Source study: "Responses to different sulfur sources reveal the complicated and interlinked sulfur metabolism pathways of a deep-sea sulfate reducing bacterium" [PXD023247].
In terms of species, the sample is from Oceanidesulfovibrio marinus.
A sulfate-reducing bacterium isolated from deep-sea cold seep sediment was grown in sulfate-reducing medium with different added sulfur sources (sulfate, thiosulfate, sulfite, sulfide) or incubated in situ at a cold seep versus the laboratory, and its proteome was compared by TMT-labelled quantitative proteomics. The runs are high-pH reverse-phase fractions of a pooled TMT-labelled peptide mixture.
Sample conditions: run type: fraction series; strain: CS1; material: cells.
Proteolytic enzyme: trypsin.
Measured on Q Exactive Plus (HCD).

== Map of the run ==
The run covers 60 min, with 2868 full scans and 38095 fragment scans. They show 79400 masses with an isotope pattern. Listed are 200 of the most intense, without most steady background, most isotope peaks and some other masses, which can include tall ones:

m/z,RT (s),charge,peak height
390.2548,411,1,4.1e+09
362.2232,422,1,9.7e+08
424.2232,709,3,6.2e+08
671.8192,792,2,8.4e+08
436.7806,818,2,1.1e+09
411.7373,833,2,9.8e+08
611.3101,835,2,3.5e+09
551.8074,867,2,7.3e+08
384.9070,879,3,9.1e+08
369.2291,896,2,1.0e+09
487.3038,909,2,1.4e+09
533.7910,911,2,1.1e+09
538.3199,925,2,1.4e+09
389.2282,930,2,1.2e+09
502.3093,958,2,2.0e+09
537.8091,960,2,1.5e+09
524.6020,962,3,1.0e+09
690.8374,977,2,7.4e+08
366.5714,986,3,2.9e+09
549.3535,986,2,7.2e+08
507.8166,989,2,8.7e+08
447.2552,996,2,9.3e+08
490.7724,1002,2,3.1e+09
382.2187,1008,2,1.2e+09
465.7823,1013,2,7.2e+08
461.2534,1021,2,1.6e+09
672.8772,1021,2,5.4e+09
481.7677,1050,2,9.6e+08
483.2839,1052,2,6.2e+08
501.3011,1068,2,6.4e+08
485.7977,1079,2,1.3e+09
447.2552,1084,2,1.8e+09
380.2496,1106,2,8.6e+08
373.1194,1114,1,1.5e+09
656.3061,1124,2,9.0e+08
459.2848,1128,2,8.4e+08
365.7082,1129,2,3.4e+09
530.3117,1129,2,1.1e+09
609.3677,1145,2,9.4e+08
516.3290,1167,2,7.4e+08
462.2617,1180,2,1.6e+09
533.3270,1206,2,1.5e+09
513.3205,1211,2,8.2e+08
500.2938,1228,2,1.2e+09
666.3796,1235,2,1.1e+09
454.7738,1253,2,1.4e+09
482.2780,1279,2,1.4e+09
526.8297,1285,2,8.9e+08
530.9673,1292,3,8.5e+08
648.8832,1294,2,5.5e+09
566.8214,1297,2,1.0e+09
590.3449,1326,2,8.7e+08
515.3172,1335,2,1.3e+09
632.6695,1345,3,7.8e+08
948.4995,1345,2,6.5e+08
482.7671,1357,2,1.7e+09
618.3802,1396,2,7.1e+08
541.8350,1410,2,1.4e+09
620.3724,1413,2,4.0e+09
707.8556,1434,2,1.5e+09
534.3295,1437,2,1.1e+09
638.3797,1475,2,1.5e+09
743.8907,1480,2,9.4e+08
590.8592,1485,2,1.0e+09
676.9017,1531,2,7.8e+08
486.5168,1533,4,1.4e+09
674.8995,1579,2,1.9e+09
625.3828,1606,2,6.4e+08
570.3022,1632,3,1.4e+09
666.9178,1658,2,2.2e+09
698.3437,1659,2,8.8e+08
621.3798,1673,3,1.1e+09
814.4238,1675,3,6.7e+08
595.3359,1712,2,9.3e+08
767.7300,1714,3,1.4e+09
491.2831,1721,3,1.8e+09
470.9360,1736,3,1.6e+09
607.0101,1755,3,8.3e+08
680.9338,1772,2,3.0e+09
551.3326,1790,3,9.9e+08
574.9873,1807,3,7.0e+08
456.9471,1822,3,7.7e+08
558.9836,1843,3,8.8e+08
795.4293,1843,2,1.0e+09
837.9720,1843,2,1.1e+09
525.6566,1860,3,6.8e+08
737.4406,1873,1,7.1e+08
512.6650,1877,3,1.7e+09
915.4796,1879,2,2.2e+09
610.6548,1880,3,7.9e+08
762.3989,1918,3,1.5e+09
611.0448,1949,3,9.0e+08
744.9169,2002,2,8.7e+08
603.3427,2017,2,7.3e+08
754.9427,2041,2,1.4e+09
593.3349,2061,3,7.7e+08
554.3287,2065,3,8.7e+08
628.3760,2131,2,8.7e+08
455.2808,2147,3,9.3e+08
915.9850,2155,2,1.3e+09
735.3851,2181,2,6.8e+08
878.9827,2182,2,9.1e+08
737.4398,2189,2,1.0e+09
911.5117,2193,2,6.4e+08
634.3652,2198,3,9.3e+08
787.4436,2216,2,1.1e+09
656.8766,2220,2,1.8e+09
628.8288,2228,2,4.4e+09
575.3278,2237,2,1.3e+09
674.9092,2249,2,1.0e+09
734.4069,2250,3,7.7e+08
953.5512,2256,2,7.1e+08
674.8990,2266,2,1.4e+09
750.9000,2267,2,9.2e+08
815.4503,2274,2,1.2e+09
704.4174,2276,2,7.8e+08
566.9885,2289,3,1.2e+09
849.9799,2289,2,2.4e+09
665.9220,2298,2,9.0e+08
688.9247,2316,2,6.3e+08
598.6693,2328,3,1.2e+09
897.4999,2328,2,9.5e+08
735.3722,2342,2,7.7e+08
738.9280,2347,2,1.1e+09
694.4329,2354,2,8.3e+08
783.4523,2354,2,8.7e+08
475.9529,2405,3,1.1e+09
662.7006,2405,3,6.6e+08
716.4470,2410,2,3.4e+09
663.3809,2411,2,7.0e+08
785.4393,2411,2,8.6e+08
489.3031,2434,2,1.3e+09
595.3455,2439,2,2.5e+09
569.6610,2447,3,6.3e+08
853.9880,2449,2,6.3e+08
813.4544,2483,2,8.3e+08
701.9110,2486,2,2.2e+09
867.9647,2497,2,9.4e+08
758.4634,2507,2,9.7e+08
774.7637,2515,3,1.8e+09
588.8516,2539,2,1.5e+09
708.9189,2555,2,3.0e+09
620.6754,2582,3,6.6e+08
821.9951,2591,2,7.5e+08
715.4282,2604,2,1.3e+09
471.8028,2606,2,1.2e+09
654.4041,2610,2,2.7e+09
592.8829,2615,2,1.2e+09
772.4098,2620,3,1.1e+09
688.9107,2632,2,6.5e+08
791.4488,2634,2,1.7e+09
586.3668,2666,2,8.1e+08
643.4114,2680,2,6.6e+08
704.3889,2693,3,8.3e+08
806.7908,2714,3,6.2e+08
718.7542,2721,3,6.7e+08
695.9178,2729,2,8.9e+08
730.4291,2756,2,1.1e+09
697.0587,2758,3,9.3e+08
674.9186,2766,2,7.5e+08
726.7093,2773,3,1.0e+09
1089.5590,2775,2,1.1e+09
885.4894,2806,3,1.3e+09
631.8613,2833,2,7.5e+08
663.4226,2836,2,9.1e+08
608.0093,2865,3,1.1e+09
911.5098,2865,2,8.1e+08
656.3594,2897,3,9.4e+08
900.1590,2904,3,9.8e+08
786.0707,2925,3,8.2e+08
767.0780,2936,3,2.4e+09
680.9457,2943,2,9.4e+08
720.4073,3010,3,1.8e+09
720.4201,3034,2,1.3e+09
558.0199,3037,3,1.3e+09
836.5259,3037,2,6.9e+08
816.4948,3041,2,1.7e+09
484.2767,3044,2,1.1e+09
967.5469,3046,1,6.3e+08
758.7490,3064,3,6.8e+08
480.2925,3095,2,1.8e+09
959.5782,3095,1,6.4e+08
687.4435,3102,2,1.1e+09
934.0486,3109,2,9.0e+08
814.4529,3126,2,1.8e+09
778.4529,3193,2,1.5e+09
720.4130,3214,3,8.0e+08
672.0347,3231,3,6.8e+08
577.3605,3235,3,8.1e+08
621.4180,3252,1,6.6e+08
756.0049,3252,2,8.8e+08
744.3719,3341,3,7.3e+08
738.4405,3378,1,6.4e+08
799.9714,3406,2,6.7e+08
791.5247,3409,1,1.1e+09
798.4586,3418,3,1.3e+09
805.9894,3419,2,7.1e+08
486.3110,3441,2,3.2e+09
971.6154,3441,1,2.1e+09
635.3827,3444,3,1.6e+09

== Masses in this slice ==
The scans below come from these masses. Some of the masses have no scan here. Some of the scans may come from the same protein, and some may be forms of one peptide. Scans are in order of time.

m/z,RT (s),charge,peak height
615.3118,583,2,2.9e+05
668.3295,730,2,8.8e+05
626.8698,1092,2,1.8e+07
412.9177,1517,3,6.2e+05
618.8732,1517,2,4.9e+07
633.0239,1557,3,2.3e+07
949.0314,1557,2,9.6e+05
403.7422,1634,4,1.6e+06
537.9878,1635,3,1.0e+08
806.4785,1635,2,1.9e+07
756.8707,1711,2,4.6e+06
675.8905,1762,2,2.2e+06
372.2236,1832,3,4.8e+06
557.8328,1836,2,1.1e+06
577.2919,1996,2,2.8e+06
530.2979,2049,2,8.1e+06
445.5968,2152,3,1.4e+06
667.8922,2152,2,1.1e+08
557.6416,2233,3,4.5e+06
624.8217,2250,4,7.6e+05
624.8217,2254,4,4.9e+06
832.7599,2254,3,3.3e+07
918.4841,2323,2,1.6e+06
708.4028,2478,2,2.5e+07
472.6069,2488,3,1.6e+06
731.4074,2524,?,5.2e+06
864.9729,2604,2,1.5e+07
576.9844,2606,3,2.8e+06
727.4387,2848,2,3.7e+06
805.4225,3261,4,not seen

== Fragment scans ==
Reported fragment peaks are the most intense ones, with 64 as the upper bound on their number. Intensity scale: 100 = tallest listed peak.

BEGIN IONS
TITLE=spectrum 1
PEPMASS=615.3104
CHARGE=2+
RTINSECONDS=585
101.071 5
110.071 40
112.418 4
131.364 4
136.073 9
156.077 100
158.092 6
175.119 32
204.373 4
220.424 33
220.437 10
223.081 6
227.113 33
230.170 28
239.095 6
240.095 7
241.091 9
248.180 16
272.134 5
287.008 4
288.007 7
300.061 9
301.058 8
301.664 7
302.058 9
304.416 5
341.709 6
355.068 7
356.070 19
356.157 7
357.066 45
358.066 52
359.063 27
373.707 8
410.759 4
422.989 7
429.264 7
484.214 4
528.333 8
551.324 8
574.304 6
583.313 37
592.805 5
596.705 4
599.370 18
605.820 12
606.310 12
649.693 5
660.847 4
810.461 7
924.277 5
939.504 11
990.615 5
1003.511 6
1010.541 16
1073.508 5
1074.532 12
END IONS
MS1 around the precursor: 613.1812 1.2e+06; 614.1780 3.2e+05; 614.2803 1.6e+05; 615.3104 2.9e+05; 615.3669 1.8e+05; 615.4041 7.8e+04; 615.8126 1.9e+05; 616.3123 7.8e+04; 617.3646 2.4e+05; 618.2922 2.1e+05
Proposed peptide: (tmt)-AQVAM(ox)QEAH [0.99]
Annotation:
* 156.077 = y1
* 227.113 = y2
* 356.157 = y3
* 484.214 = y4
* 429.264 = b2
* 528.333 = b3
* 599.370 = b4
* 1003.511 = b7
* 810.461 = b6-CH4SO
* 939.504 = b7-CH4SO
* 1010.541 = b8-CH4SO
* 583.313 = p-CH4SO 2+
* 606.310 = p-H2O 2+
* 101.071 = imm. Q
* 110.071 = imm. H
* 230.170 = cleaved tag

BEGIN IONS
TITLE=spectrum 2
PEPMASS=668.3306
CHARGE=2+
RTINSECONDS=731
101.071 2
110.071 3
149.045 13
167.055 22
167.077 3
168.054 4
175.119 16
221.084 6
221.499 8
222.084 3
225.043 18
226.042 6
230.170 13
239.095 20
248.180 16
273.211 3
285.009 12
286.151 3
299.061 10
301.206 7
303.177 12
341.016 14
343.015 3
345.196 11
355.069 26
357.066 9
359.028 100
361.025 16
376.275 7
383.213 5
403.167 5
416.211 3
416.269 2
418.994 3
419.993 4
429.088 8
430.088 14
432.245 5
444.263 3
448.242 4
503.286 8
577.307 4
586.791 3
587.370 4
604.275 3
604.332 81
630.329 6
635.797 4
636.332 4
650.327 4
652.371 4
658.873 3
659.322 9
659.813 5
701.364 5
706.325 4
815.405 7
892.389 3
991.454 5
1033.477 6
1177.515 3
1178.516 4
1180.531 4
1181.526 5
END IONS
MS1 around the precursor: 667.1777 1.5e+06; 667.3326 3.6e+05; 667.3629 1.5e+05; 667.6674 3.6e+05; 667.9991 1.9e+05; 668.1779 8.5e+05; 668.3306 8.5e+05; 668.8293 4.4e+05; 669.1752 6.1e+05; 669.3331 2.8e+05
Proposed peptide: (tmt)-DVGEANW(diox)QR [0.90]
Annotation:
* 175.119 = y1
* 303.177 = y2
* 706.325 = y5
* 892.389 = y7
* 991.454 = y8
* 345.196 = b1
* 444.263 = b2
* 630.329 = b4
* 701.364 = b5
* 815.405 = b6
* 1033.477 = b7
* 286.151 = y2-NH3
* 416.269 = a2
* 659.322 = p-H2O 2+
* 659.813 = p-NH3 2+
* 101.071 = imm. Q
* 230.170 = cleaved tag

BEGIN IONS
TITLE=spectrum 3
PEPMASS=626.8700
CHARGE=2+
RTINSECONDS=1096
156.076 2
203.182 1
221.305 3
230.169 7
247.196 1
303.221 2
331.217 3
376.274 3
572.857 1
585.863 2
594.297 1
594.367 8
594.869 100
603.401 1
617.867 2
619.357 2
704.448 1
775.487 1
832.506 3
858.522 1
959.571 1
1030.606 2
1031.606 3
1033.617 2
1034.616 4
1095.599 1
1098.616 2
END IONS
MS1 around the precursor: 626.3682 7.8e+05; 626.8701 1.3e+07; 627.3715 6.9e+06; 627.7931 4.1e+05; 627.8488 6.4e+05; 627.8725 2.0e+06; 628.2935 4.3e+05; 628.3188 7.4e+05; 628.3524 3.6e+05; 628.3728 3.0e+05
Proposed peptide: (tmt)-TM(ox)ATNLK(tmt) [0.90]
Annotation:
* 376.274 = y1
* 603.401 = y3
* 704.448 = y4
* 775.487 = y5
* 331.217 = b1
* 858.522 = y6-CH4SO
* 303.221 = a1
* 594.869 = p-CH4SO 2+
* 617.867 = p-H2O 2+
* 230.169 = cleaved tag

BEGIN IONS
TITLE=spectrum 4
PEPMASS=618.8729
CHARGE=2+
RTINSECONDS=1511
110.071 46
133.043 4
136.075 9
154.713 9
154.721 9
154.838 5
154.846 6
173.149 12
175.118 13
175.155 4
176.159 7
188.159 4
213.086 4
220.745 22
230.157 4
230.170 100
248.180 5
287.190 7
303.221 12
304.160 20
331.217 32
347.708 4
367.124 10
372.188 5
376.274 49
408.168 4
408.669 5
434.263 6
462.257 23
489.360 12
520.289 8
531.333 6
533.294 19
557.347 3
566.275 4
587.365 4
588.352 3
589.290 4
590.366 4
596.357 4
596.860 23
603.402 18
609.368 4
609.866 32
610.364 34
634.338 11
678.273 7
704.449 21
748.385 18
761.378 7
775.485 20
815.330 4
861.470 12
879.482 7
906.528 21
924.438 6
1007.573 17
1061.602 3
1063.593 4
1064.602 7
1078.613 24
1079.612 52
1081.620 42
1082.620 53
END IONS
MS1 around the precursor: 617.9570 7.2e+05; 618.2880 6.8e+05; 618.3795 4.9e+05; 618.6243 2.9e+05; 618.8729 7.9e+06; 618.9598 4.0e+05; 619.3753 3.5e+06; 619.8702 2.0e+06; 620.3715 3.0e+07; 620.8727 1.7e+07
Compared with scan 3, this peptide measures about 15.99 Da lighter. The peaks in common include that scan's b1, y1, y3, y4 and y5.
Proposed peptide: (tmt)-TMATNLK(tmt) [0.99]
Annotation:
* 376.274 = y1
* 489.360 = y2
* 603.402 = y3
* 704.449 = y4
* 775.485 = y5
* 906.528 = y6
* 331.217 = b1
* 462.257 = b2
* 533.294 = b3
* 634.338 = b4
* 748.385 = b5
* 861.470 = b6
* 303.221 = a1
* 434.263 = a2
* 609.866 = p-H2O 2+
* 610.364 = p-NH3 2+
* 230.170 = cleaved tag

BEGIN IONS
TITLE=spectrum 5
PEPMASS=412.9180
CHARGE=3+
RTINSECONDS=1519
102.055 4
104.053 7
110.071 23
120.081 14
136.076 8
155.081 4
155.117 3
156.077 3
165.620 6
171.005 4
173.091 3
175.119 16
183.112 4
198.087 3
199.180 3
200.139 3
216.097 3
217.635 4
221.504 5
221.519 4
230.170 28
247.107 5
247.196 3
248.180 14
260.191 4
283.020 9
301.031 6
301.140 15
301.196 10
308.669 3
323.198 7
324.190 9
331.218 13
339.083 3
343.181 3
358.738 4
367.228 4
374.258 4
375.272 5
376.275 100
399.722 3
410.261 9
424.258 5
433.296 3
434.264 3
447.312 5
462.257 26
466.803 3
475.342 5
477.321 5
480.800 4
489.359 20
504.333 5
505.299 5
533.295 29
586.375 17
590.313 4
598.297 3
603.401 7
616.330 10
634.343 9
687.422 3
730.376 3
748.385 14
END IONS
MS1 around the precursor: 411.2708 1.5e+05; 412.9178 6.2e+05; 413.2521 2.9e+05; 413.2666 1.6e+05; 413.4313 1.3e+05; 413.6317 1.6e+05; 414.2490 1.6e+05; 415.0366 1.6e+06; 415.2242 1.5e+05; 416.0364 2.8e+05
The same neutral mass as scan 4, at another charge and at about the same time. The peaks in common include scan 4's b1, b2, b3, b4, b5, y1, y2 and y3.
Proposed peptide: (tmt)-TMATNLK(tmt) [0.99]
Annotation:
* 376.275 = y1
* 489.359 = y2
* 603.401 = y3
* 331.218 = b1
* 462.257 = b2
* 533.295 = b3
* 634.343 = b4
* 748.385 = b5
* 586.375 = y3-NH3
* 687.422 = y4-NH3
* 616.330 = b4-H2O
* 730.376 = b5-H2O
* 434.264 = a2
* 505.299 = a3
* 155.081 = int. AT-H2O
* 173.091 = int. AT
* 198.087 = int. TN-H2O
* 216.097 = int. TN
* 104.053 = imm. M
* 230.170 = cleaved tag

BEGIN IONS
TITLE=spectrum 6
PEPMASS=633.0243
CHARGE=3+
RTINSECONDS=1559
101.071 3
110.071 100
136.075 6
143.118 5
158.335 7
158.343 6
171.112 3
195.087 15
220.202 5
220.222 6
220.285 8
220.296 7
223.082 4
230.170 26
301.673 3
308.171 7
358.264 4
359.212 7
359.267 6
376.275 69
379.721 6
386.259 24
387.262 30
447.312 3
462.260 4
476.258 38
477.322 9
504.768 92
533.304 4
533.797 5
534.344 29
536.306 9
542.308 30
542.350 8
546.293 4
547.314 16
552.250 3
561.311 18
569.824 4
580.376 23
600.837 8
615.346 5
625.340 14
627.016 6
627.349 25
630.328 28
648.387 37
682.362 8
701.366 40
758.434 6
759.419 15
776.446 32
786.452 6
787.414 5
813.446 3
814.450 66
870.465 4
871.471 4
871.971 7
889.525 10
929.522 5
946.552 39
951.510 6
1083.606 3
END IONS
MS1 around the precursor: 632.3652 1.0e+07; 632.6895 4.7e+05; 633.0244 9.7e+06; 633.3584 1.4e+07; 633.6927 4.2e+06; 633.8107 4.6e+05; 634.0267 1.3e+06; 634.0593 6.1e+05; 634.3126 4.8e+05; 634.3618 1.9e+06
Proposed peptide: (tmt)-EVGDAIHGIQNGTK(tmt) [0.99]
Annotation:
* 376.275 = y1
* 477.322 = y2
* 534.344 = y3
* 648.387 = y4
* 776.446 = y5
* 889.525 = y6
* 946.552 = y7
* 1083.606 = y8
* 542.308 = y8 2+
* 359.212 = b1
* 630.328 = b4
* 701.366 = b5
* 814.450 = b6
* 951.510 = b7
* 476.258 = b7 2+
* 504.768 = b8 2+
* 561.311 = b9 2+
* 625.340 = b10 2+
* 682.362 = b11 2+
* 358.264 = y1-H2O
* 758.434 = y5-H2O
* 759.419 = y5-NH3
* 379.721 = y5-H2O 2+
* 929.522 = y7-NH3
* 533.304 = y8-H2O 2+
* 533.797 = y8-NH3 2+
* 786.452 = a6
* 627.016 = p-H2O 3+
* 627.349 = p-NH3 3+
* 143.118 = int. GI-CO
* 171.112 = int. GI
* 195.087 = int. HG
* 308.171 = int. IHG
* 101.071 = imm. Q
* 110.071 = imm. H
* 230.170 = cleaved tag

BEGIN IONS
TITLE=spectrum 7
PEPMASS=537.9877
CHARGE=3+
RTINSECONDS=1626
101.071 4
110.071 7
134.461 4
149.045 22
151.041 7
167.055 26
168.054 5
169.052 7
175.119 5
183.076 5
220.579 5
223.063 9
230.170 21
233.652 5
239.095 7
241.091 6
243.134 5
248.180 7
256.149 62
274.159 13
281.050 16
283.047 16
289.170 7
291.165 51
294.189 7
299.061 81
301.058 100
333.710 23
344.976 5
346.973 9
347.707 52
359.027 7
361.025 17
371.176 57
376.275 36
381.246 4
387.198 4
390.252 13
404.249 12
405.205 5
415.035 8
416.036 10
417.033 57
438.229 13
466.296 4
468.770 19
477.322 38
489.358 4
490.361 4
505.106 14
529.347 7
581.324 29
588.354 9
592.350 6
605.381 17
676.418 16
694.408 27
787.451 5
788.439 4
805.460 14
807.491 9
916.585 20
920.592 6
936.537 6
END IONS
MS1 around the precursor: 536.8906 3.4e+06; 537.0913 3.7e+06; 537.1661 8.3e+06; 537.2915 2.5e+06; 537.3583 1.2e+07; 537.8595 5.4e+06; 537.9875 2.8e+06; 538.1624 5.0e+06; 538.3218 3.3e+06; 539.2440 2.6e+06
Proposed peptide: (tmt)-VHDLIEAQTK(tmt) [0.99]
Annotation:
* 376.275 = y1
* 477.322 = y2
* 605.381 = y3
* 676.418 = y4
* 805.460 = y5
* 466.296 = b2
* 233.652 = b2 2+
* 581.324 = b3
* 291.165 = b3 2+
* 694.408 = b4
* 347.707 = b4 2+
* 807.491 = b5
* 404.249 = b5 2+
* 936.537 = b6
* 468.770 = b6 2+
* 588.354 = y3-NH3
* 294.189 = y3-H2O 2+
* 787.451 = y5-H2O
* 788.439 = y5-NH3
* 101.071 = imm. Q
* 110.071 = imm. H
* 230.170 = cleaved tag

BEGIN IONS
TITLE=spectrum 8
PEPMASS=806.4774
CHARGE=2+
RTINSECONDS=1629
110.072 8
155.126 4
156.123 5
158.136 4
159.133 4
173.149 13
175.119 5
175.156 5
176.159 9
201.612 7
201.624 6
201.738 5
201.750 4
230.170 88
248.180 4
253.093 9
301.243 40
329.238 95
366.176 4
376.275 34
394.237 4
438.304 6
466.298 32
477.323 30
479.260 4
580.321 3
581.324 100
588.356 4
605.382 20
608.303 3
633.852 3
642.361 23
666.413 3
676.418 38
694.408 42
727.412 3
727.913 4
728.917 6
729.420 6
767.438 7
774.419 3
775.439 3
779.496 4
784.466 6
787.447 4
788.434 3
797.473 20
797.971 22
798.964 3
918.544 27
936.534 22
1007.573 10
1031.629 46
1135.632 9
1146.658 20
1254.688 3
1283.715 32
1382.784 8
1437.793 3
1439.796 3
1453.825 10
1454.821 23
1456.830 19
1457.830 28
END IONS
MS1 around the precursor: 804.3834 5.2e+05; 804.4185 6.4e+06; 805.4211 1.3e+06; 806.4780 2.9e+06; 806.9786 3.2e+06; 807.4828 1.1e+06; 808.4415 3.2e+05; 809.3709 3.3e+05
The same neutral mass as scan 7, at another charge and at about the same time. The peaks in common include scan 7's b2, b3, b4, b6, y1, y2, y3 and y4.
Proposed peptide: (tmt)-VHDLIEAQTK(tmt) [0.99]
Annotation:
* 376.275 = y1
* 477.323 = y2
* 605.382 = y3
* 676.418 = y4
* 918.544 = y6
* 1031.629 = y7
* 1146.658 = y8
* 1283.715 = y9
* 642.361 = y9 2+
* 329.238 = b1
* 466.298 = b2
* 581.324 = b3
* 694.408 = b4
* 936.534 = b6
* 1007.573 = b7
* 1135.632 = b8
* 588.356 = y3-NH3
* 787.447 = y5-H2O
* 788.434 = y5-NH3
* 633.852 = y9-NH3 2+
* 301.243 = a1
* 438.304 = a2
* 666.413 = a4
* 797.473 = p-H2O 2+
* 253.093 = int. HD
* 366.176 = int. HDL
* 479.260 = int. HDLI
* 110.072 = imm. H
* 230.170 = cleaved tag
* 797.971 = p-H2O 2+ isotope

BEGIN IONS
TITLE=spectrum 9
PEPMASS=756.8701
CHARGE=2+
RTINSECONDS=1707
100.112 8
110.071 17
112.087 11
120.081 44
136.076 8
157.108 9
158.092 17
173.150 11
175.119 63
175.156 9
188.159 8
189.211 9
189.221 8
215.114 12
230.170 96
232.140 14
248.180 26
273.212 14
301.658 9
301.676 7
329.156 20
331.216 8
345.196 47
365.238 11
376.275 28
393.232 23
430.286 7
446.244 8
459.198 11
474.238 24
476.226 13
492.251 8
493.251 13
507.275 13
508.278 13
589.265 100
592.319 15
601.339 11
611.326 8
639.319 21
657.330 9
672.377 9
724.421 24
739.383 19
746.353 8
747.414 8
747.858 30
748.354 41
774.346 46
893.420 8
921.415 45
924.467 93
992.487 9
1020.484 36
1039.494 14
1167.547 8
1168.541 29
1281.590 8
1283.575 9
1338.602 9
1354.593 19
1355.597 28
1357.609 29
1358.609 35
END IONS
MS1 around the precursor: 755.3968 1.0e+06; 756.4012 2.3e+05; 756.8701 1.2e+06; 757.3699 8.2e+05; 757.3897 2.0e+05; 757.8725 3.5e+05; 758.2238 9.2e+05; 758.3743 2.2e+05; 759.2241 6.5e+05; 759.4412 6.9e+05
Proposed peptide: (tmt)-DEDGQFVFNGR [0.99]
Annotation:
* 175.119 = y1
* 232.140 = y2
* 493.251 = y4
* 592.319 = y5
* 739.383 = y6
* 924.467 = y8
* 1039.494 = y9
* 1168.541 = y10
* 345.196 = b1
* 474.238 = b2
* 589.265 = b3
* 774.346 = b5
* 921.415 = b6
* 1020.484 = b7
* 1167.547 = b8
* 1281.590 = b9
* 1338.602 = b10
* 157.108 = y1-H2O
* 158.092 = y1-NH3
* 215.114 = y2-NH3
* 329.156 = y3-NH3
* 476.226 = y4-NH3
* 446.244 = a2
* 746.353 = a5
* 893.420 = a6
* 992.487 = a7
* 747.858 = p-H2O 2+
* 748.354 = p-NH3 2+
* 112.087 = imm. R-NH3
* 120.081 = imm. F
* 230.170 = cleaved tag

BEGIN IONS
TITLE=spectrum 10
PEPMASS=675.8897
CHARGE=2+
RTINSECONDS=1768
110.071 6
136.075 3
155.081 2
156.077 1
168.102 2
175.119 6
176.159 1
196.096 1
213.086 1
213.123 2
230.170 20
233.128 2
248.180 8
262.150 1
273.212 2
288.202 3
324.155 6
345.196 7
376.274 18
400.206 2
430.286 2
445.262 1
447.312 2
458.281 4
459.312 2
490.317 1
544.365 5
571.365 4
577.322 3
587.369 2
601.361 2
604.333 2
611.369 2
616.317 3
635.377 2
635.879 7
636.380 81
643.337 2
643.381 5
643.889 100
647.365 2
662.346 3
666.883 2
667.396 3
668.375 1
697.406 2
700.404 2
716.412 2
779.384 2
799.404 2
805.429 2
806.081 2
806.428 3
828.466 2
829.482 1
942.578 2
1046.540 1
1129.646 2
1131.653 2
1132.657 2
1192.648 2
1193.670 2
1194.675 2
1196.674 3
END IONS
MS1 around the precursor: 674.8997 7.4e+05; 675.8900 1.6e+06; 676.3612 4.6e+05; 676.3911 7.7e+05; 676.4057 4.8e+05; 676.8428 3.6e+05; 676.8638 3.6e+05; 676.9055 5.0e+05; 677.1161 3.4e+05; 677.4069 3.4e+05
Proposed peptide: (tmt)-DLIEQM(ox)K(tmt) [0.90]
Annotation:
* 376.274 = y1
* 345.196 = b1
* 458.281 = b2
* 571.365 = b3
* 700.404 = b4
* 828.466 = b5
* 459.312 = y2-CH4SO
* 587.369 = y3-CH4SO
* 716.412 = y4-CH4SO
* 942.578 = y6-CH4SO
* 430.286 = a2
* 643.889 = p-CH4SO 2+
* 666.883 = p-H2O 2+
* 230.170 = cleaved tag

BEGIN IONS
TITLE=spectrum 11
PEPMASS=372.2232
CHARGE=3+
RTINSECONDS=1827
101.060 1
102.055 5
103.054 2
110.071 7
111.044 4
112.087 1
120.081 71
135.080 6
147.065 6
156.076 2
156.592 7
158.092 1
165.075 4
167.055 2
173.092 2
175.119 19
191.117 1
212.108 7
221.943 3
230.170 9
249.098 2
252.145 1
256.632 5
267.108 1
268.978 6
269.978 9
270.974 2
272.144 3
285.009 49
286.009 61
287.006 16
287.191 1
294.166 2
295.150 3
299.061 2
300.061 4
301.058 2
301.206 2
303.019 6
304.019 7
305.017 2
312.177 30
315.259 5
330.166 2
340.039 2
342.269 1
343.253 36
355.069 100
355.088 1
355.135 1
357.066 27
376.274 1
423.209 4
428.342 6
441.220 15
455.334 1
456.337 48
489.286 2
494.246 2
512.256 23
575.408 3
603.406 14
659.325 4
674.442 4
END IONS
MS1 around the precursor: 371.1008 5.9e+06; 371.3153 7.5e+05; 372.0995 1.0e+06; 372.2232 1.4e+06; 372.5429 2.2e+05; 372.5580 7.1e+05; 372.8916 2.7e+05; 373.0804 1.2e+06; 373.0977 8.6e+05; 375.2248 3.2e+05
Proposed peptide: (tmt)-LLFAEHR [0.99]
Annotation:
* 175.119 = y1
* 312.177 = y2
* 156.592 = y2 2+
* 441.220 = y3
* 512.256 = y4
* 256.632 = y4 2+
* 659.325 = y5
* 330.166 = y5 2+
* 343.253 = b1
* 456.337 = b2
* 603.406 = b3
* 674.442 = b4
* 158.092 = y1-NH3
* 294.166 = y2-H2O
* 295.150 = y2-NH3
* 423.209 = y3-H2O
* 212.108 = y3-H2O 2+
* 494.246 = y4-H2O
* 315.259 = a1
* 428.342 = a2
* 575.408 = a3
* 249.098 = int. EH-H2O
* 267.108 = int. EH
* 102.055 = imm. E
* 110.071 = imm. H
* 112.087 = imm. R-NH3
* 120.081 = imm. F
* 230.170 = cleaved tag

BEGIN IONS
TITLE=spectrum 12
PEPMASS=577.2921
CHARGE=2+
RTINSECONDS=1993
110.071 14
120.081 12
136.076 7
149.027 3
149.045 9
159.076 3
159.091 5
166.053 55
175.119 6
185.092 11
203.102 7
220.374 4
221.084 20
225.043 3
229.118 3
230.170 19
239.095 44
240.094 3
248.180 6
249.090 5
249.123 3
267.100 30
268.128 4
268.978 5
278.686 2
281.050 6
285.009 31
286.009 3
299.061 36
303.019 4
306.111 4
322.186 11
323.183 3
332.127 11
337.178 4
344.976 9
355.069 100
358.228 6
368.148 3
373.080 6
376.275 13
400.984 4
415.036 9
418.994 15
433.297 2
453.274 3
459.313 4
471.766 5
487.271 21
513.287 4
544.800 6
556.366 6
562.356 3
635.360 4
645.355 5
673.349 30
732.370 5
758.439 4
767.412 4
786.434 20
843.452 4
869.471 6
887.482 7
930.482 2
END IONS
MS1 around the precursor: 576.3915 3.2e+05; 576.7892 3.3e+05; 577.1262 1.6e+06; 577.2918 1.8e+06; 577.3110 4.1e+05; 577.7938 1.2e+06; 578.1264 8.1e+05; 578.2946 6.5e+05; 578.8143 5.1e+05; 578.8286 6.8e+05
Proposed peptide: (tmt)-QEWLTTM(ox) [0.99]
Annotation:
* 166.053 = y1
* 267.100 = y2
* 368.148 = y3
* 358.228 = b1
* 487.271 = b2
* 673.349 = b3
* 786.434 = b4
* 887.482 = b5
* 203.102 = y2-CH4SO
* 249.090 = y2-H2O
* 869.471 = b5-H2O
* 645.355 = a3
* 758.439 = a4
* 159.091 = imm. W
* 230.170 = cleaved tag

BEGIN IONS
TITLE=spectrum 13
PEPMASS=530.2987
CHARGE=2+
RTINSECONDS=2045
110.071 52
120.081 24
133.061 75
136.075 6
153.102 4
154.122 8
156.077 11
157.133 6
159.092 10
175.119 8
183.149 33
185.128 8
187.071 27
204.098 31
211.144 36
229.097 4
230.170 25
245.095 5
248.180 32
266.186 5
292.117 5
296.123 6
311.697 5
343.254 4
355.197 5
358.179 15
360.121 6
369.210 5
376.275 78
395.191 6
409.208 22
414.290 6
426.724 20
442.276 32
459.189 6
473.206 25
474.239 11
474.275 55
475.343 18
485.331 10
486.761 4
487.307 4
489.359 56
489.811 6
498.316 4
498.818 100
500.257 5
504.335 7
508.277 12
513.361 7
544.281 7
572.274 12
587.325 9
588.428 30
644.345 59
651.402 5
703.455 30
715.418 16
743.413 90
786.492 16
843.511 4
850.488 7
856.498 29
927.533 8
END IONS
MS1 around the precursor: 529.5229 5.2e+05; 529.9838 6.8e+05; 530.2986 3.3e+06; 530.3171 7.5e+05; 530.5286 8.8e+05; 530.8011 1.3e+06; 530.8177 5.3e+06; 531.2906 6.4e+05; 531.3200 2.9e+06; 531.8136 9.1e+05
Proposed peptide: (tmt)-DEIGVLAN [0.98]
Annotation:
* 133.061 = y1
* 204.098 = y2
* 474.239 = b2
* 587.325 = b3
* 644.345 = b4
* 743.413 = b5
* 856.498 = b6
* 927.533 = b7
* 187.071 = y2-NH3
* 715.418 = a5
* 230.170 = cleaved tag

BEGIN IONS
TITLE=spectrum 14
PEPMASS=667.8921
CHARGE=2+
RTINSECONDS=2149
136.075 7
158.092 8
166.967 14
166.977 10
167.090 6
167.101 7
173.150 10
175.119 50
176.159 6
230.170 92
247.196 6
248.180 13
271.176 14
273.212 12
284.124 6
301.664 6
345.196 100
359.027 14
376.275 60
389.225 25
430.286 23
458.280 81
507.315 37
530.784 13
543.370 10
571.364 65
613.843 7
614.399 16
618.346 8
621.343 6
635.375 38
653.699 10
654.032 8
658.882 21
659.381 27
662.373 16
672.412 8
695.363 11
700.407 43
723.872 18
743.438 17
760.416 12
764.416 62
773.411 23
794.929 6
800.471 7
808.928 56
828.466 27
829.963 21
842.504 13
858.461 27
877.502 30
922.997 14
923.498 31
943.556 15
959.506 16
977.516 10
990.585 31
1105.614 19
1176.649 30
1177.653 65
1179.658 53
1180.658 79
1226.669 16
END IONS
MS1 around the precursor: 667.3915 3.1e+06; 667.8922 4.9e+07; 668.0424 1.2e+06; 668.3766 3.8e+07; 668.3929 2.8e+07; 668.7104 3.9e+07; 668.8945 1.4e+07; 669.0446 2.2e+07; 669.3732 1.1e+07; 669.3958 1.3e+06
Compared with scan 10, the neutral mass is about 16.00 Da lighter. Recurring here: that scan's b1, b2, b3, b4, b5 and y1.
Proposed peptide: (tmt)-DLIEQMK(tmt) [0.99]
Annotation:
* 376.275 = y1
* 507.315 = y2
* 635.375 = y3
* 764.416 = y4
* 877.502 = y5
* 990.585 = y6
* 345.196 = b1
* 458.280 = b2
* 571.364 = b3
* 700.407 = b4
* 828.466 = b5
* 959.506 = b6
* 618.346 = y3-NH3
* 430.286 = a2
* 543.370 = a3
* 672.412 = a4
* 800.471 = a5
* 658.882 = p-H2O 2+
* 659.381 = p-NH3 2+
* 230.170 = cleaved tag
Likely co-fragmented peptide: (tmt)-DIYRPGETVEGVAVLR (3+, m/z 668.38): y1 175.119, y6 614.399, b3 621.343, y7 743.438, y8 842.504, y9 943.556, y12 1226.669

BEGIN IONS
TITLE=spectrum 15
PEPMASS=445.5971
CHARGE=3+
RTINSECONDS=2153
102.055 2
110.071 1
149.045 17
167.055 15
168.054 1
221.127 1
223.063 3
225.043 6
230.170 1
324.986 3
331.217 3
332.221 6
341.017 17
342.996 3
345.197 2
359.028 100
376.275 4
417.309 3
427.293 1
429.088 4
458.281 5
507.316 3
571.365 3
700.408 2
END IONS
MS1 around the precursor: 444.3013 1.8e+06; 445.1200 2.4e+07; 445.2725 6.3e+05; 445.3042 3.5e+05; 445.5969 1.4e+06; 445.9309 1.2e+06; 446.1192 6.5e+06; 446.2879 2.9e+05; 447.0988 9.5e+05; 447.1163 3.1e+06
The same neutral mass as scan 14, in a different charge state and at about the same time. The peaks in common include scan 14's b1, b2, b3, b4, y1 and y2.
Proposed peptide: (tmt)-DLIEQMK(tmt) [0.90]
Annotation:
* 376.275 = y1
* 507.316 = y2
* 345.197 = b1
* 458.281 = b2
* 571.365 = b3
* 700.408 = b4
* 102.055 = imm. E
* 230.170 = cleaved tag

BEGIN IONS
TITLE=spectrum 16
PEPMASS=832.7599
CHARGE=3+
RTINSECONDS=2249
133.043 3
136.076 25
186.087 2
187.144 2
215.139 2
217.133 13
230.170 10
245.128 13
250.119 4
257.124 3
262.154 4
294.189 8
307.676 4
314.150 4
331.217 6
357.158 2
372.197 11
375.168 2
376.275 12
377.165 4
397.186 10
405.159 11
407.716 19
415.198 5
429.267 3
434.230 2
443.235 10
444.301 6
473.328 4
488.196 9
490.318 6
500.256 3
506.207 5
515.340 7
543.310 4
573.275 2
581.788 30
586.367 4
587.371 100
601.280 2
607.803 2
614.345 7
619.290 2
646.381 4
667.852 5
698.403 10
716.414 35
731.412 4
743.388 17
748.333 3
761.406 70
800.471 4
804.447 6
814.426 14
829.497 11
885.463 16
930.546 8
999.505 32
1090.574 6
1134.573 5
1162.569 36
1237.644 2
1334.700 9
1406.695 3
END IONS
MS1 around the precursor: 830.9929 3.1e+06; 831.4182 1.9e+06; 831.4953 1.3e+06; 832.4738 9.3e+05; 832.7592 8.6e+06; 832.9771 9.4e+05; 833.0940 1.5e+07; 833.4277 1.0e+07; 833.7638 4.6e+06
Proposed peptide: (tmt)-AQNAEAANYPFC(cam)TIEPNK(tmt) [0.99]
Annotation:
* 376.275 = y1
* 490.318 = y2
* 587.371 = y3
* 294.189 = y3 2+
* 716.414 = y4
* 829.497 = y5
* 930.546 = y6
* 1090.574 = y7
* 1237.644 = y8
* 1334.700 = y9
* 667.852 = y9 2+
* 429.267 = b2
* 543.310 = b3
* 614.345 = b4
* 743.388 = b5
* 814.426 = b6
* 885.463 = b7
* 999.505 = b8
* 1162.569 = b9
* 1406.695 = b11
* 698.403 = y4-H2O
* 1134.573 = a9
* 186.087 = int. NA
* 187.144 = int. TI-CO
* 215.139 = int. TI
* 217.133 = int. PF-CO
* 245.128 = int. PF
* 257.124 = int. AAN
* 375.168 = int. NYP
* 405.159 = int. PFC(cam)
* 506.207 = int. PFC(cam)T
* 619.290 = int. PFC(cam)TI
* 748.333 = int. PFC(cam)TIE
* 133.043 = imm. C(cam)
* 136.076 = imm. Y
* 230.170 = cleaved tag

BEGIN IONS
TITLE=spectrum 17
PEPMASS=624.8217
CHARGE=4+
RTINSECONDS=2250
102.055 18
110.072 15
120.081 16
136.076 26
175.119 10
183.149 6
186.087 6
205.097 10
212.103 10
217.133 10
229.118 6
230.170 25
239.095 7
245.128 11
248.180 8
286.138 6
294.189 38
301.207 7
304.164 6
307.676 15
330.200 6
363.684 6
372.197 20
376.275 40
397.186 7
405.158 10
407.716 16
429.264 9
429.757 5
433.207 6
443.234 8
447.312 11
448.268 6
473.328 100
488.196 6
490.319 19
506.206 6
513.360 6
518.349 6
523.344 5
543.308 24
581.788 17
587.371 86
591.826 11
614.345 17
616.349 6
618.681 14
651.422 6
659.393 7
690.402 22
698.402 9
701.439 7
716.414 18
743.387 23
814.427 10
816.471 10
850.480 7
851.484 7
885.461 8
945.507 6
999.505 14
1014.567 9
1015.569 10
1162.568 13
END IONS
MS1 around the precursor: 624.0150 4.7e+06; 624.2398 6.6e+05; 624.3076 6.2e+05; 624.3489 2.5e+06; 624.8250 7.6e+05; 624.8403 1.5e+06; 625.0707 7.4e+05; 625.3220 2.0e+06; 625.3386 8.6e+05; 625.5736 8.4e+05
Same neutral mass as scan 16, at another charge and at about the same time. Shared peaks include scan 16's b7, b8, b9, y1, y2, y3, y3 2+ and y4.
Proposed peptide: (tmt)-AQNAEAANYPFC(cam)TIEPNK(tmt) [0.99]
Annotation:
* 376.275 = y1
* 490.319 = y2
* 587.371 = y3
* 294.189 = y3 2+
* 716.414 = y4
* 301.207 = b1
* 429.264 = b2
* 543.308 = b3
* 614.345 = b4
* 743.387 = b5
* 814.427 = b6
* 885.461 = b7
* 999.505 = b8
* 1162.568 = b9
* 698.402 = y4-H2O
* 186.087 = int. NA
* 212.103 = int. PN
* 217.133 = int. PF-CO
* 245.128 = int. PF
* 405.158 = int. PFC(cam)
* 506.206 = int. PFC(cam)T
* 102.055 = imm. E
* 120.081 = imm. F
* 136.076 = imm. Y
* 230.170 = cleaved tag

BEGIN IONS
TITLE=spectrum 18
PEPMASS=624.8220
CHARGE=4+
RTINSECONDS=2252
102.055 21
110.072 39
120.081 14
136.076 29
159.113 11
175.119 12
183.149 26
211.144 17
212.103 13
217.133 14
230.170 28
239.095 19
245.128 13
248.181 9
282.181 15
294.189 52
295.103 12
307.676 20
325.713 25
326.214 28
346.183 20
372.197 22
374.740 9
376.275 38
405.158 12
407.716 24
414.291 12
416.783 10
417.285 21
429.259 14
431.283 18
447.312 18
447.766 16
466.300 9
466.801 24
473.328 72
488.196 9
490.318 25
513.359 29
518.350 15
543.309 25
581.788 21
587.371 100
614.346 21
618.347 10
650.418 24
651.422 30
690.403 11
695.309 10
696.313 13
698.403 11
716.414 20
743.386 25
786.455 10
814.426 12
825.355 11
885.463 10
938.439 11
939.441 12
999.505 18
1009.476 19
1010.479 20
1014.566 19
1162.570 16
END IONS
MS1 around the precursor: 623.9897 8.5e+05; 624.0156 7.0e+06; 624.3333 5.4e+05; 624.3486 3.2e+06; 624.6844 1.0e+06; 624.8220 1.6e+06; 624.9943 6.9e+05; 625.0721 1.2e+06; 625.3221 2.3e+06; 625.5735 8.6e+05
The same neutral mass as scan 16, at another charge and at about the same time. Recurring here: that scan's b7, b8, b9, y1, y2, y3, y3 2+ and y4.
Proposed peptide: (tmt)-AQNAEAANYPFC(cam)TIEPNK(tmt) [0.99]
Annotation:
* 376.275 = y1
* 490.318 = y2
* 587.371 = y3
* 294.189 = y3 2+
* 716.414 = y4
* 543.309 = b3
* 614.346 = b4
* 743.386 = b5
* 814.426 = b6
* 885.463 = b7
* 999.505 = b8
* 1162.570 = b9
* 698.403 = y4-H2O
* 405.158 = int. PFC(cam)
* 102.055 = imm. E
* 120.081 = imm. F
* 136.076 = imm. Y
* 230.170 = cleaved tag

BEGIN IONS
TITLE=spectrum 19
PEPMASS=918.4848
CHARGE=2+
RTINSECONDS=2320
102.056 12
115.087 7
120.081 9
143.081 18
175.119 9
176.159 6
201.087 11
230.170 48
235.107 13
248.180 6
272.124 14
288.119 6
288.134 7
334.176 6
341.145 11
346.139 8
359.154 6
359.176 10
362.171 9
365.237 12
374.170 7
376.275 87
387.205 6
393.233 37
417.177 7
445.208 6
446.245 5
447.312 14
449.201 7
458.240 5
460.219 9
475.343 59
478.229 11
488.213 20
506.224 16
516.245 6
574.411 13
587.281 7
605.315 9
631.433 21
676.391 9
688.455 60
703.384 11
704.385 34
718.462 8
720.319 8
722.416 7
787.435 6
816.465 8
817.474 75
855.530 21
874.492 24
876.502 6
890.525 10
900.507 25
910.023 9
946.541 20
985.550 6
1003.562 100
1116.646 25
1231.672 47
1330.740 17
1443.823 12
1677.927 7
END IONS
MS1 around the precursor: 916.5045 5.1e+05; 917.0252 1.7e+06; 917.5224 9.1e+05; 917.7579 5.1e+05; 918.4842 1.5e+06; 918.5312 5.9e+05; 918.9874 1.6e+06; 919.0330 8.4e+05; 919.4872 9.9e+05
Proposed peptide: AAESFVDLGEEGGVVK(tmt) [0.99]
Annotation:
* 376.275 = y1
* 475.343 = y2
* 574.411 = y3
* 631.433 = y4
* 688.455 = y5
* 946.541 = y7
* 1003.562 = y8
* 1116.646 = y9
* 1231.672 = y10
* 1330.740 = y11
* 143.081 = b2
* 272.124 = b3
* 359.154 = b4
* 506.224 = b5
* 720.319 = b7
* 985.550 = y8-H2O
* 341.145 = b4-H2O
* 488.213 = b5-H2O
* 587.281 = b6-H2O
* 115.087 = a2
* 478.229 = a5
* 201.087 = int. AE
* 235.107 = int. SF
* 288.119 = int. AES
* 334.176 = int. SFV
* 362.171 = int. FVD
* 449.201 = int. SFVD
* 102.056 = imm. E
* 120.081 = imm. F
* 230.170 = cleaved tag

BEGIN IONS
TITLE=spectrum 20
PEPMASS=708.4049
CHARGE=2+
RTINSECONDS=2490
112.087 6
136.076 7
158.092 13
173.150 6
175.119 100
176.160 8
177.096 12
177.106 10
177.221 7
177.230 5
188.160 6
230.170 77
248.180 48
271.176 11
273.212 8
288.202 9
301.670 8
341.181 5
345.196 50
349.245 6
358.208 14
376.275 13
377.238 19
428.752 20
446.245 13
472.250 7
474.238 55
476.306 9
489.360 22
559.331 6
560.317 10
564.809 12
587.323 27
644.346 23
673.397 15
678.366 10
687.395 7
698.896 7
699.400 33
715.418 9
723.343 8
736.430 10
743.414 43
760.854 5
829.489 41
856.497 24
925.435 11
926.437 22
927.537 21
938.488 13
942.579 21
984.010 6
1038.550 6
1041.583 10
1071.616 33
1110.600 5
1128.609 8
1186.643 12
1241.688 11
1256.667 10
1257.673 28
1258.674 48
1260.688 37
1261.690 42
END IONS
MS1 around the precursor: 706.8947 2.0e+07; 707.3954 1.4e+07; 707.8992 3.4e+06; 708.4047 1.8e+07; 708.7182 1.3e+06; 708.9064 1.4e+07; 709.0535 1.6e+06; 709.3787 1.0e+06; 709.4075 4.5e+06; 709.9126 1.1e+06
Against scan 13, this peptide measures about 356.21 Da heavier. Shared peaks include that scan's b2, b3, b4, b5, b6 and b7. Moved by the same mass: that scan's y2 to 560.317 (y5 here).
Proposed peptide: (tmt)-DEIGVLANSLR [0.99]
Annotation:
* 175.119 = y1
* 288.202 = y2
* 560.317 = y5
* 673.397 = y6
* 829.489 = y8
* 942.579 = y9
* 1071.616 = y10
* 345.196 = b1
* 474.238 = b2
* 587.323 = b3
* 644.346 = b4
* 743.414 = b5
* 856.497 = b6
* 927.537 = b7
* 1041.583 = b8
* 1128.609 = b9
* 1241.688 = b10
* 158.092 = y1-NH3
* 271.176 = y2-NH3
* 358.208 = y3-NH3
* 472.250 = y4-NH3
* 1110.600 = b9-H2O
* 446.245 = a2
* 559.331 = a3
* 715.418 = a5
* 699.400 = p-H2O 2+
* 112.087 = imm. R-NH3
* 230.170 = cleaved tag

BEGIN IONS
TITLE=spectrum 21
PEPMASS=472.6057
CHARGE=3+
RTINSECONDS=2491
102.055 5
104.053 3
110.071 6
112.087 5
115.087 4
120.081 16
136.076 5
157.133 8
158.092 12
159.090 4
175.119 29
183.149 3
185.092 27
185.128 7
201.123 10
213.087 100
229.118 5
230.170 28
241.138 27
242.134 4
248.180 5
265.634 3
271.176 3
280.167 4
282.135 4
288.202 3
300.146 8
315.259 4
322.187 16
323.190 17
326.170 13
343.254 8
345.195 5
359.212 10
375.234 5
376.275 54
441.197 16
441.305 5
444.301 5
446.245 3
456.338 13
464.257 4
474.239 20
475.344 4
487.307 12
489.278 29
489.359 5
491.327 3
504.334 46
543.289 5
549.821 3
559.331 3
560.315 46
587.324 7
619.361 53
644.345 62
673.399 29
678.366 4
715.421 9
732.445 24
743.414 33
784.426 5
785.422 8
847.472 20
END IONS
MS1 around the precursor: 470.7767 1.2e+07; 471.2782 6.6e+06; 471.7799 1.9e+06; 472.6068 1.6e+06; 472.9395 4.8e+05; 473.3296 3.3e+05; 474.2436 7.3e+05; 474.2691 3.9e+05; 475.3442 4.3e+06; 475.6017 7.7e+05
The same neutral mass as scan 20, at another charge and at about the same time. Shared peaks include scan 20's b2, b3, b4, b5, y1, y2, y5 and y6.
Proposed peptide: (tmt)-DEIGVLANSLR [0.99]
Annotation:
* 175.119 = y1
* 288.202 = y2
* 375.234 = y3
* 489.278 = y4
* 560.315 = y5
* 673.399 = y6
* 345.195 = b1
* 474.239 = b2
* 587.324 = b3
* 644.345 = b4
* 743.414 = b5
* 158.092 = y1-NH3
* 271.176 = y2-NH3
* 543.289 = y5-NH3
* 446.245 = a2
* 559.331 = a3
* 715.421 = a5
* 102.055 = imm. E
* 112.087 = imm. R-NH3
* 230.170 = cleaved tag

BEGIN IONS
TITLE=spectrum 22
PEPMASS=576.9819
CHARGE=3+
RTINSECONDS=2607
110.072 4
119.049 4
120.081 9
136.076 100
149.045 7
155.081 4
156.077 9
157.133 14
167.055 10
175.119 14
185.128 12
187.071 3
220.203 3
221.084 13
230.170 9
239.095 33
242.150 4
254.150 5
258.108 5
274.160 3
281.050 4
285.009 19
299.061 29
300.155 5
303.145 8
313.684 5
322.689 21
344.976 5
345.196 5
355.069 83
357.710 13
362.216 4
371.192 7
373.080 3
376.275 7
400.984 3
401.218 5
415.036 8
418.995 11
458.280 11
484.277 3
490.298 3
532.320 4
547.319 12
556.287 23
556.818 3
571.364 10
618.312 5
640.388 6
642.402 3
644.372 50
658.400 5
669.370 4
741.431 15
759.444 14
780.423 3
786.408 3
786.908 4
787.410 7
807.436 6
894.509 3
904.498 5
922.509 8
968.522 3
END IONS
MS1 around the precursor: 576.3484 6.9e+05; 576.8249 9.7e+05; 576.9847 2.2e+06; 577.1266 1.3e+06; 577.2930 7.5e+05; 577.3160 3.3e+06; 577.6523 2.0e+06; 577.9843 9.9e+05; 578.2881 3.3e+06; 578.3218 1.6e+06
Proposed peptide: (tmt)-DILSTYYPGTTLR [0.99]
Annotation:
* 175.119 = y1
* 490.298 = y4
* 547.319 = y5
* 274.160 = y5 2+
* 644.372 = y6
* 322.689 = y6 2+
* 807.436 = y7
* 345.196 = b1
* 458.280 = b2
* 571.364 = b3
* 658.400 = b4
* 759.444 = b5
* 922.509 = b6
* 313.684 = y6-H2O 2+
* 640.388 = b4-H2O
* 741.431 = b5-H2O
* 904.498 = b6-H2O
* 894.509 = a6
* 155.081 = int. PG
* 136.076 = imm. Y
* 230.170 = cleaved tag

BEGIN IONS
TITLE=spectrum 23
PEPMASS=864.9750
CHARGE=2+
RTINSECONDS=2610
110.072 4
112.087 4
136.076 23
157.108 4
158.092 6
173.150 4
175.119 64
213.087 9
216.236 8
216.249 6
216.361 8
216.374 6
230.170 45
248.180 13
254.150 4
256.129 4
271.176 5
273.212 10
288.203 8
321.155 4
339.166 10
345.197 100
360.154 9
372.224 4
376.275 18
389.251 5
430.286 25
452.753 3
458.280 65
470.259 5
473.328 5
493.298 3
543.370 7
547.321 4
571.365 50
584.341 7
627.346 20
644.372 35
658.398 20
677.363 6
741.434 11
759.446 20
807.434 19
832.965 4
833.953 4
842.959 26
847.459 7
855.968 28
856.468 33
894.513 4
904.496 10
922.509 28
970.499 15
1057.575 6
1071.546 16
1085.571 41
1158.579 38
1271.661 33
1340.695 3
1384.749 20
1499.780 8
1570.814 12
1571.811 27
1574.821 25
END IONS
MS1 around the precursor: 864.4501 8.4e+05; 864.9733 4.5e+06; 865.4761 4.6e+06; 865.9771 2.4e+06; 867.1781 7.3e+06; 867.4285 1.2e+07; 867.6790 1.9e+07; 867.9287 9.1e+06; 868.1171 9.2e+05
Same neutral mass as scan 22, in a different charge state and at about the same time. Recurring here: that scan's b3, b4, b5, b6, y1, y5, y6 and y7.
Proposed peptide: (tmt)-DILSTYYPGTTLR [0.99]
Annotation:
* 175.119 = y1
* 288.203 = y2
* 389.251 = y3
* 547.321 = y5
* 644.372 = y6
* 807.434 = y7
* 970.499 = y8
* 1071.546 = y9
* 1158.579 = y10
* 1271.661 = y11
* 1384.749 = y12
* 345.197 = b1
* 458.280 = b2
* 571.365 = b3
* 658.398 = b4
* 759.446 = b5
* 922.509 = b6
* 1085.571 = b7
* 1340.695 = b10
* 157.108 = y1-H2O
* 158.092 = y1-NH3
* 271.176 = y2-NH3
* 372.224 = y3-NH3
* 627.346 = y6-NH3
* 741.434 = b5-H2O
* 904.496 = b6-H2O
* 430.286 = a2
* 543.370 = a3
* 894.513 = a6
* 1057.575 = a7
* 855.968 = p-H2O 2+
* 256.129 = int. PGT
* 470.259 = int. PGTTL
* 112.087 = imm. R-NH3
* 136.076 = imm. Y
* 230.170 = cleaved tag
* 856.468 = p-H2O 2+ isotope

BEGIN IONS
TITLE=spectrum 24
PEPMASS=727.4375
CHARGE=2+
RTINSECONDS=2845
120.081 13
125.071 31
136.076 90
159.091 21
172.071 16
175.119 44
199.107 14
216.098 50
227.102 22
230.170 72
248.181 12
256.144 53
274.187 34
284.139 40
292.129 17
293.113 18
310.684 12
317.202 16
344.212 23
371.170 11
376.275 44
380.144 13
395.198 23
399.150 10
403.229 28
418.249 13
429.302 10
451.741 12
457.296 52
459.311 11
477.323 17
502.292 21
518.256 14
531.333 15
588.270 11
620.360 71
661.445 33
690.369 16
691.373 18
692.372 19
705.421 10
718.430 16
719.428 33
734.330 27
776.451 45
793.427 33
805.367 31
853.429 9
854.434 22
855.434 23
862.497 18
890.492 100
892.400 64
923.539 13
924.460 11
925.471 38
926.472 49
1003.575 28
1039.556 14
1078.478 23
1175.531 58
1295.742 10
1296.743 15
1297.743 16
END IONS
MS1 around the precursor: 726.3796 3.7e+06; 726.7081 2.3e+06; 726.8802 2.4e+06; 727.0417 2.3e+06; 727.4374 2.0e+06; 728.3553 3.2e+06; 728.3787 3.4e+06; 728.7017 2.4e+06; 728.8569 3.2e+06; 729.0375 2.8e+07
Proposed peptide: (tmt)-STLFN(deam)ALTK(tmt) [0.75] or another sequence or form [0.25]
Annotation:
* 376.275 = y1
* 477.323 = y2
* 661.445 = y4
* 923.539 = y6
* 317.202 = b1
* 418.249 = b2
* 531.333 = b3
* 793.427 = b5
* 459.311 = y2-H2O
* 718.430 = p-H2O 2+
* 120.081 = imm. F
* 230.170 = cleaved tag

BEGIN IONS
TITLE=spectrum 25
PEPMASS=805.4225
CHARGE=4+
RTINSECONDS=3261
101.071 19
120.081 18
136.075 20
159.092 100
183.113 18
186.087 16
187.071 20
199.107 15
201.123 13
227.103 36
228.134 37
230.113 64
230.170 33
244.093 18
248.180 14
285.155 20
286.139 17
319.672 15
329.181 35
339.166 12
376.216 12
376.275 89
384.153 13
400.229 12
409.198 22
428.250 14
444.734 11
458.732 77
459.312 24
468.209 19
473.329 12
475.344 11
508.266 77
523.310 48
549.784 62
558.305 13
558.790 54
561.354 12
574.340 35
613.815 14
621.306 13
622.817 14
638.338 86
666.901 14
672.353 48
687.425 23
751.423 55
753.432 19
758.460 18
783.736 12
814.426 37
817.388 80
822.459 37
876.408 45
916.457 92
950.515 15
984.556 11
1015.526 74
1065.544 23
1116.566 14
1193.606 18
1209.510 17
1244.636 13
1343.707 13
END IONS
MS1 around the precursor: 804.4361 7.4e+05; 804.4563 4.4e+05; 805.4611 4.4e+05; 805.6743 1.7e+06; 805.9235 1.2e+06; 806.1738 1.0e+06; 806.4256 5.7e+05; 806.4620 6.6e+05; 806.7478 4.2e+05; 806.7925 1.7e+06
Proposed peptide: (tmt)-AQEGSDVVTQVVQGIGEVQDQALDM(ox)K(tmt) [0.99]
Annotation:
* 376.275 = y1
* 523.310 = y2
* 638.338 = y3
* 319.672 = y3 2+
* 751.423 = y4
* 376.216 = y4 2+
* 822.459 = y5
* 950.515 = y6
* 1065.544 = y7
* 1193.606 = y8
* 558.305 = b3
* 817.388 = b6
* 916.457 = b7
* 1015.526 = b8
* 1116.566 = b9
* 1244.636 = b10
* 1343.707 = b11
* 459.312 = y2-CH4SO
* 574.340 = y3-CH4SO
* 621.306 = y3-NH3
* 687.425 = y4-CH4SO
* 758.460 = y5-CH4SO
* 228.134 = int. GIG
* 285.155 = int. VQG
* 286.139 = int. GEV
* 329.181 = int. VTQ
* 428.250 = int. VVTQ
* 101.071 = imm. Q
* 230.170 = cleaved tag

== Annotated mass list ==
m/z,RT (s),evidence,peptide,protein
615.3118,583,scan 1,(tmt)-AQVAM(ox)QEAH,HAMP domain-containing protein (A0ABX6NIQ4)
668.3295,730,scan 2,(tmt)-DVGEANW(diox)QR,HAMP domain-containing protein (A0ABX6NIQ4)
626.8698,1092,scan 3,(tmt)-TM(ox)ATNLK(tmt),HAMP domain-containing protein (A0ABX6NIQ4)
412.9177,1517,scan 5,(tmt)-TMATNLK(tmt),HAMP domain-containing protein (A0ABX6NIQ4)
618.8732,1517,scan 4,(tmt)-TMATNLK(tmt),HAMP domain-containing protein (A0ABX6NIQ4)
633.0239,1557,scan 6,(tmt)-EVGDAIHGIQNGTK(tmt),HAMP domain-containing protein (A0ABX6NIQ4)
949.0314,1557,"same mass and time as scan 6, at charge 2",(tmt)-EVGDAIHGIQNGTK(tmt),HAMP domain-containing protein (A0ABX6NIQ4)
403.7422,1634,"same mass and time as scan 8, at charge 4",(tmt)-VHDLIEAQTK(tmt),HAMP domain-containing protein (A0ABX6NIQ4)
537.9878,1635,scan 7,(tmt)-VHDLIEAQTK(tmt),HAMP domain-containing protein (A0ABX6NIQ4)
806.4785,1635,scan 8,(tmt)-VHDLIEAQTK(tmt),HAMP domain-containing protein (A0ABX6NIQ4)
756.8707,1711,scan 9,(tmt)-DEDGQFVFNGR,SpoIID/LytB domain-containing protein (A0ABX6NCS7)
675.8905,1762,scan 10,(tmt)-DLIEQM(ox)K(tmt),HAMP domain-containing protein (A0ABX6NIQ4)
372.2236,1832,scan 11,(tmt)-LLFAEHR,SpoIID/LytB domain-containing protein (A0ABX6NCS7)
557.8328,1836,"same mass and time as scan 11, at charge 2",(tmt)-LLFAEHR,SpoIID/LytB domain-containing protein (A0ABX6NCS7)
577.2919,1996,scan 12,(tmt)-QEWLTTM(ox),HAMP domain-containing protein (A0ABX6NIQ4)
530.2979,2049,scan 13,(tmt)-DEIGVLAN,HAMP domain-containing protein (A0ABX6NIQ4)
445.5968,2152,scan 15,(tmt)-DLIEQMK(tmt),HAMP domain-containing protein (A0ABX6NIQ4)
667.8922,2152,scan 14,(tmt)-DLIEQMK(tmt),HAMP domain-containing protein (A0ABX6NIQ4)
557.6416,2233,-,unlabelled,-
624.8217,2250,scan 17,(tmt)-AQNAEAANYPFC(cam)TIEPNK(tmt),ychF
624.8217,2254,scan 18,(tmt)-AQNAEAANYPFC(cam)TIEPNK(tmt),ychF
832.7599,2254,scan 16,(tmt)-AQNAEAANYPFC(cam)TIEPNK(tmt),ychF
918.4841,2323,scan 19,AAESFVDLGEEGGVVK(tmt),HAMP domain-containing protein (A0ABX6NIQ4)
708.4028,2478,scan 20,(tmt)-DEIGVLANSLR,HAMP domain-containing protein (A0ABX6NIQ4)
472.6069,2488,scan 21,(tmt)-DEIGVLANSLR,HAMP domain-containing protein (A0ABX6NIQ4)
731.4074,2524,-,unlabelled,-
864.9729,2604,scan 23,(tmt)-DILSTYYPGTTLR,SpoIID/LytB domain-containing protein (A0ABX6NCS7)
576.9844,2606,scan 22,(tmt)-DILSTYYPGTTLR,SpoIID/LytB domain-containing protein (A0ABX6NCS7)
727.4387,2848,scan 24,(tmt)-STLFN(deam)ALTK(tmt) (uncertain),"ychF, if the peptide is right"
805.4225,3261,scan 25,(tmt)-AQEGSDVVTQVVQGIGEVQDQALDM(ox)K(tmt),HAMP domain-containing protein (A0ABX6NIQ4)

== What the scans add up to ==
- Scans 1, 2, 3, 4, 5, 6, 7, 8, 10, 12, 13, 14, 15, 19, 20, 21 and 25: 11 peptides of HAMP domain-containing protein (E8L03_17095, A0ABX6NIQ4). These scans cover residues 44-53, 210-216, 282-290, 297-312, 410-427, 447-455, 543-568, 636-649 and 744-750 of its 758 residues.
- Scans 9, 11, 22 and 23: 3 peptides of SpoIID/LytB domain-containing protein (E8L03_00835, A0ABX6NCS7). These scans cover residues 123-129, 480-490 and 515-527 of its 531 residues.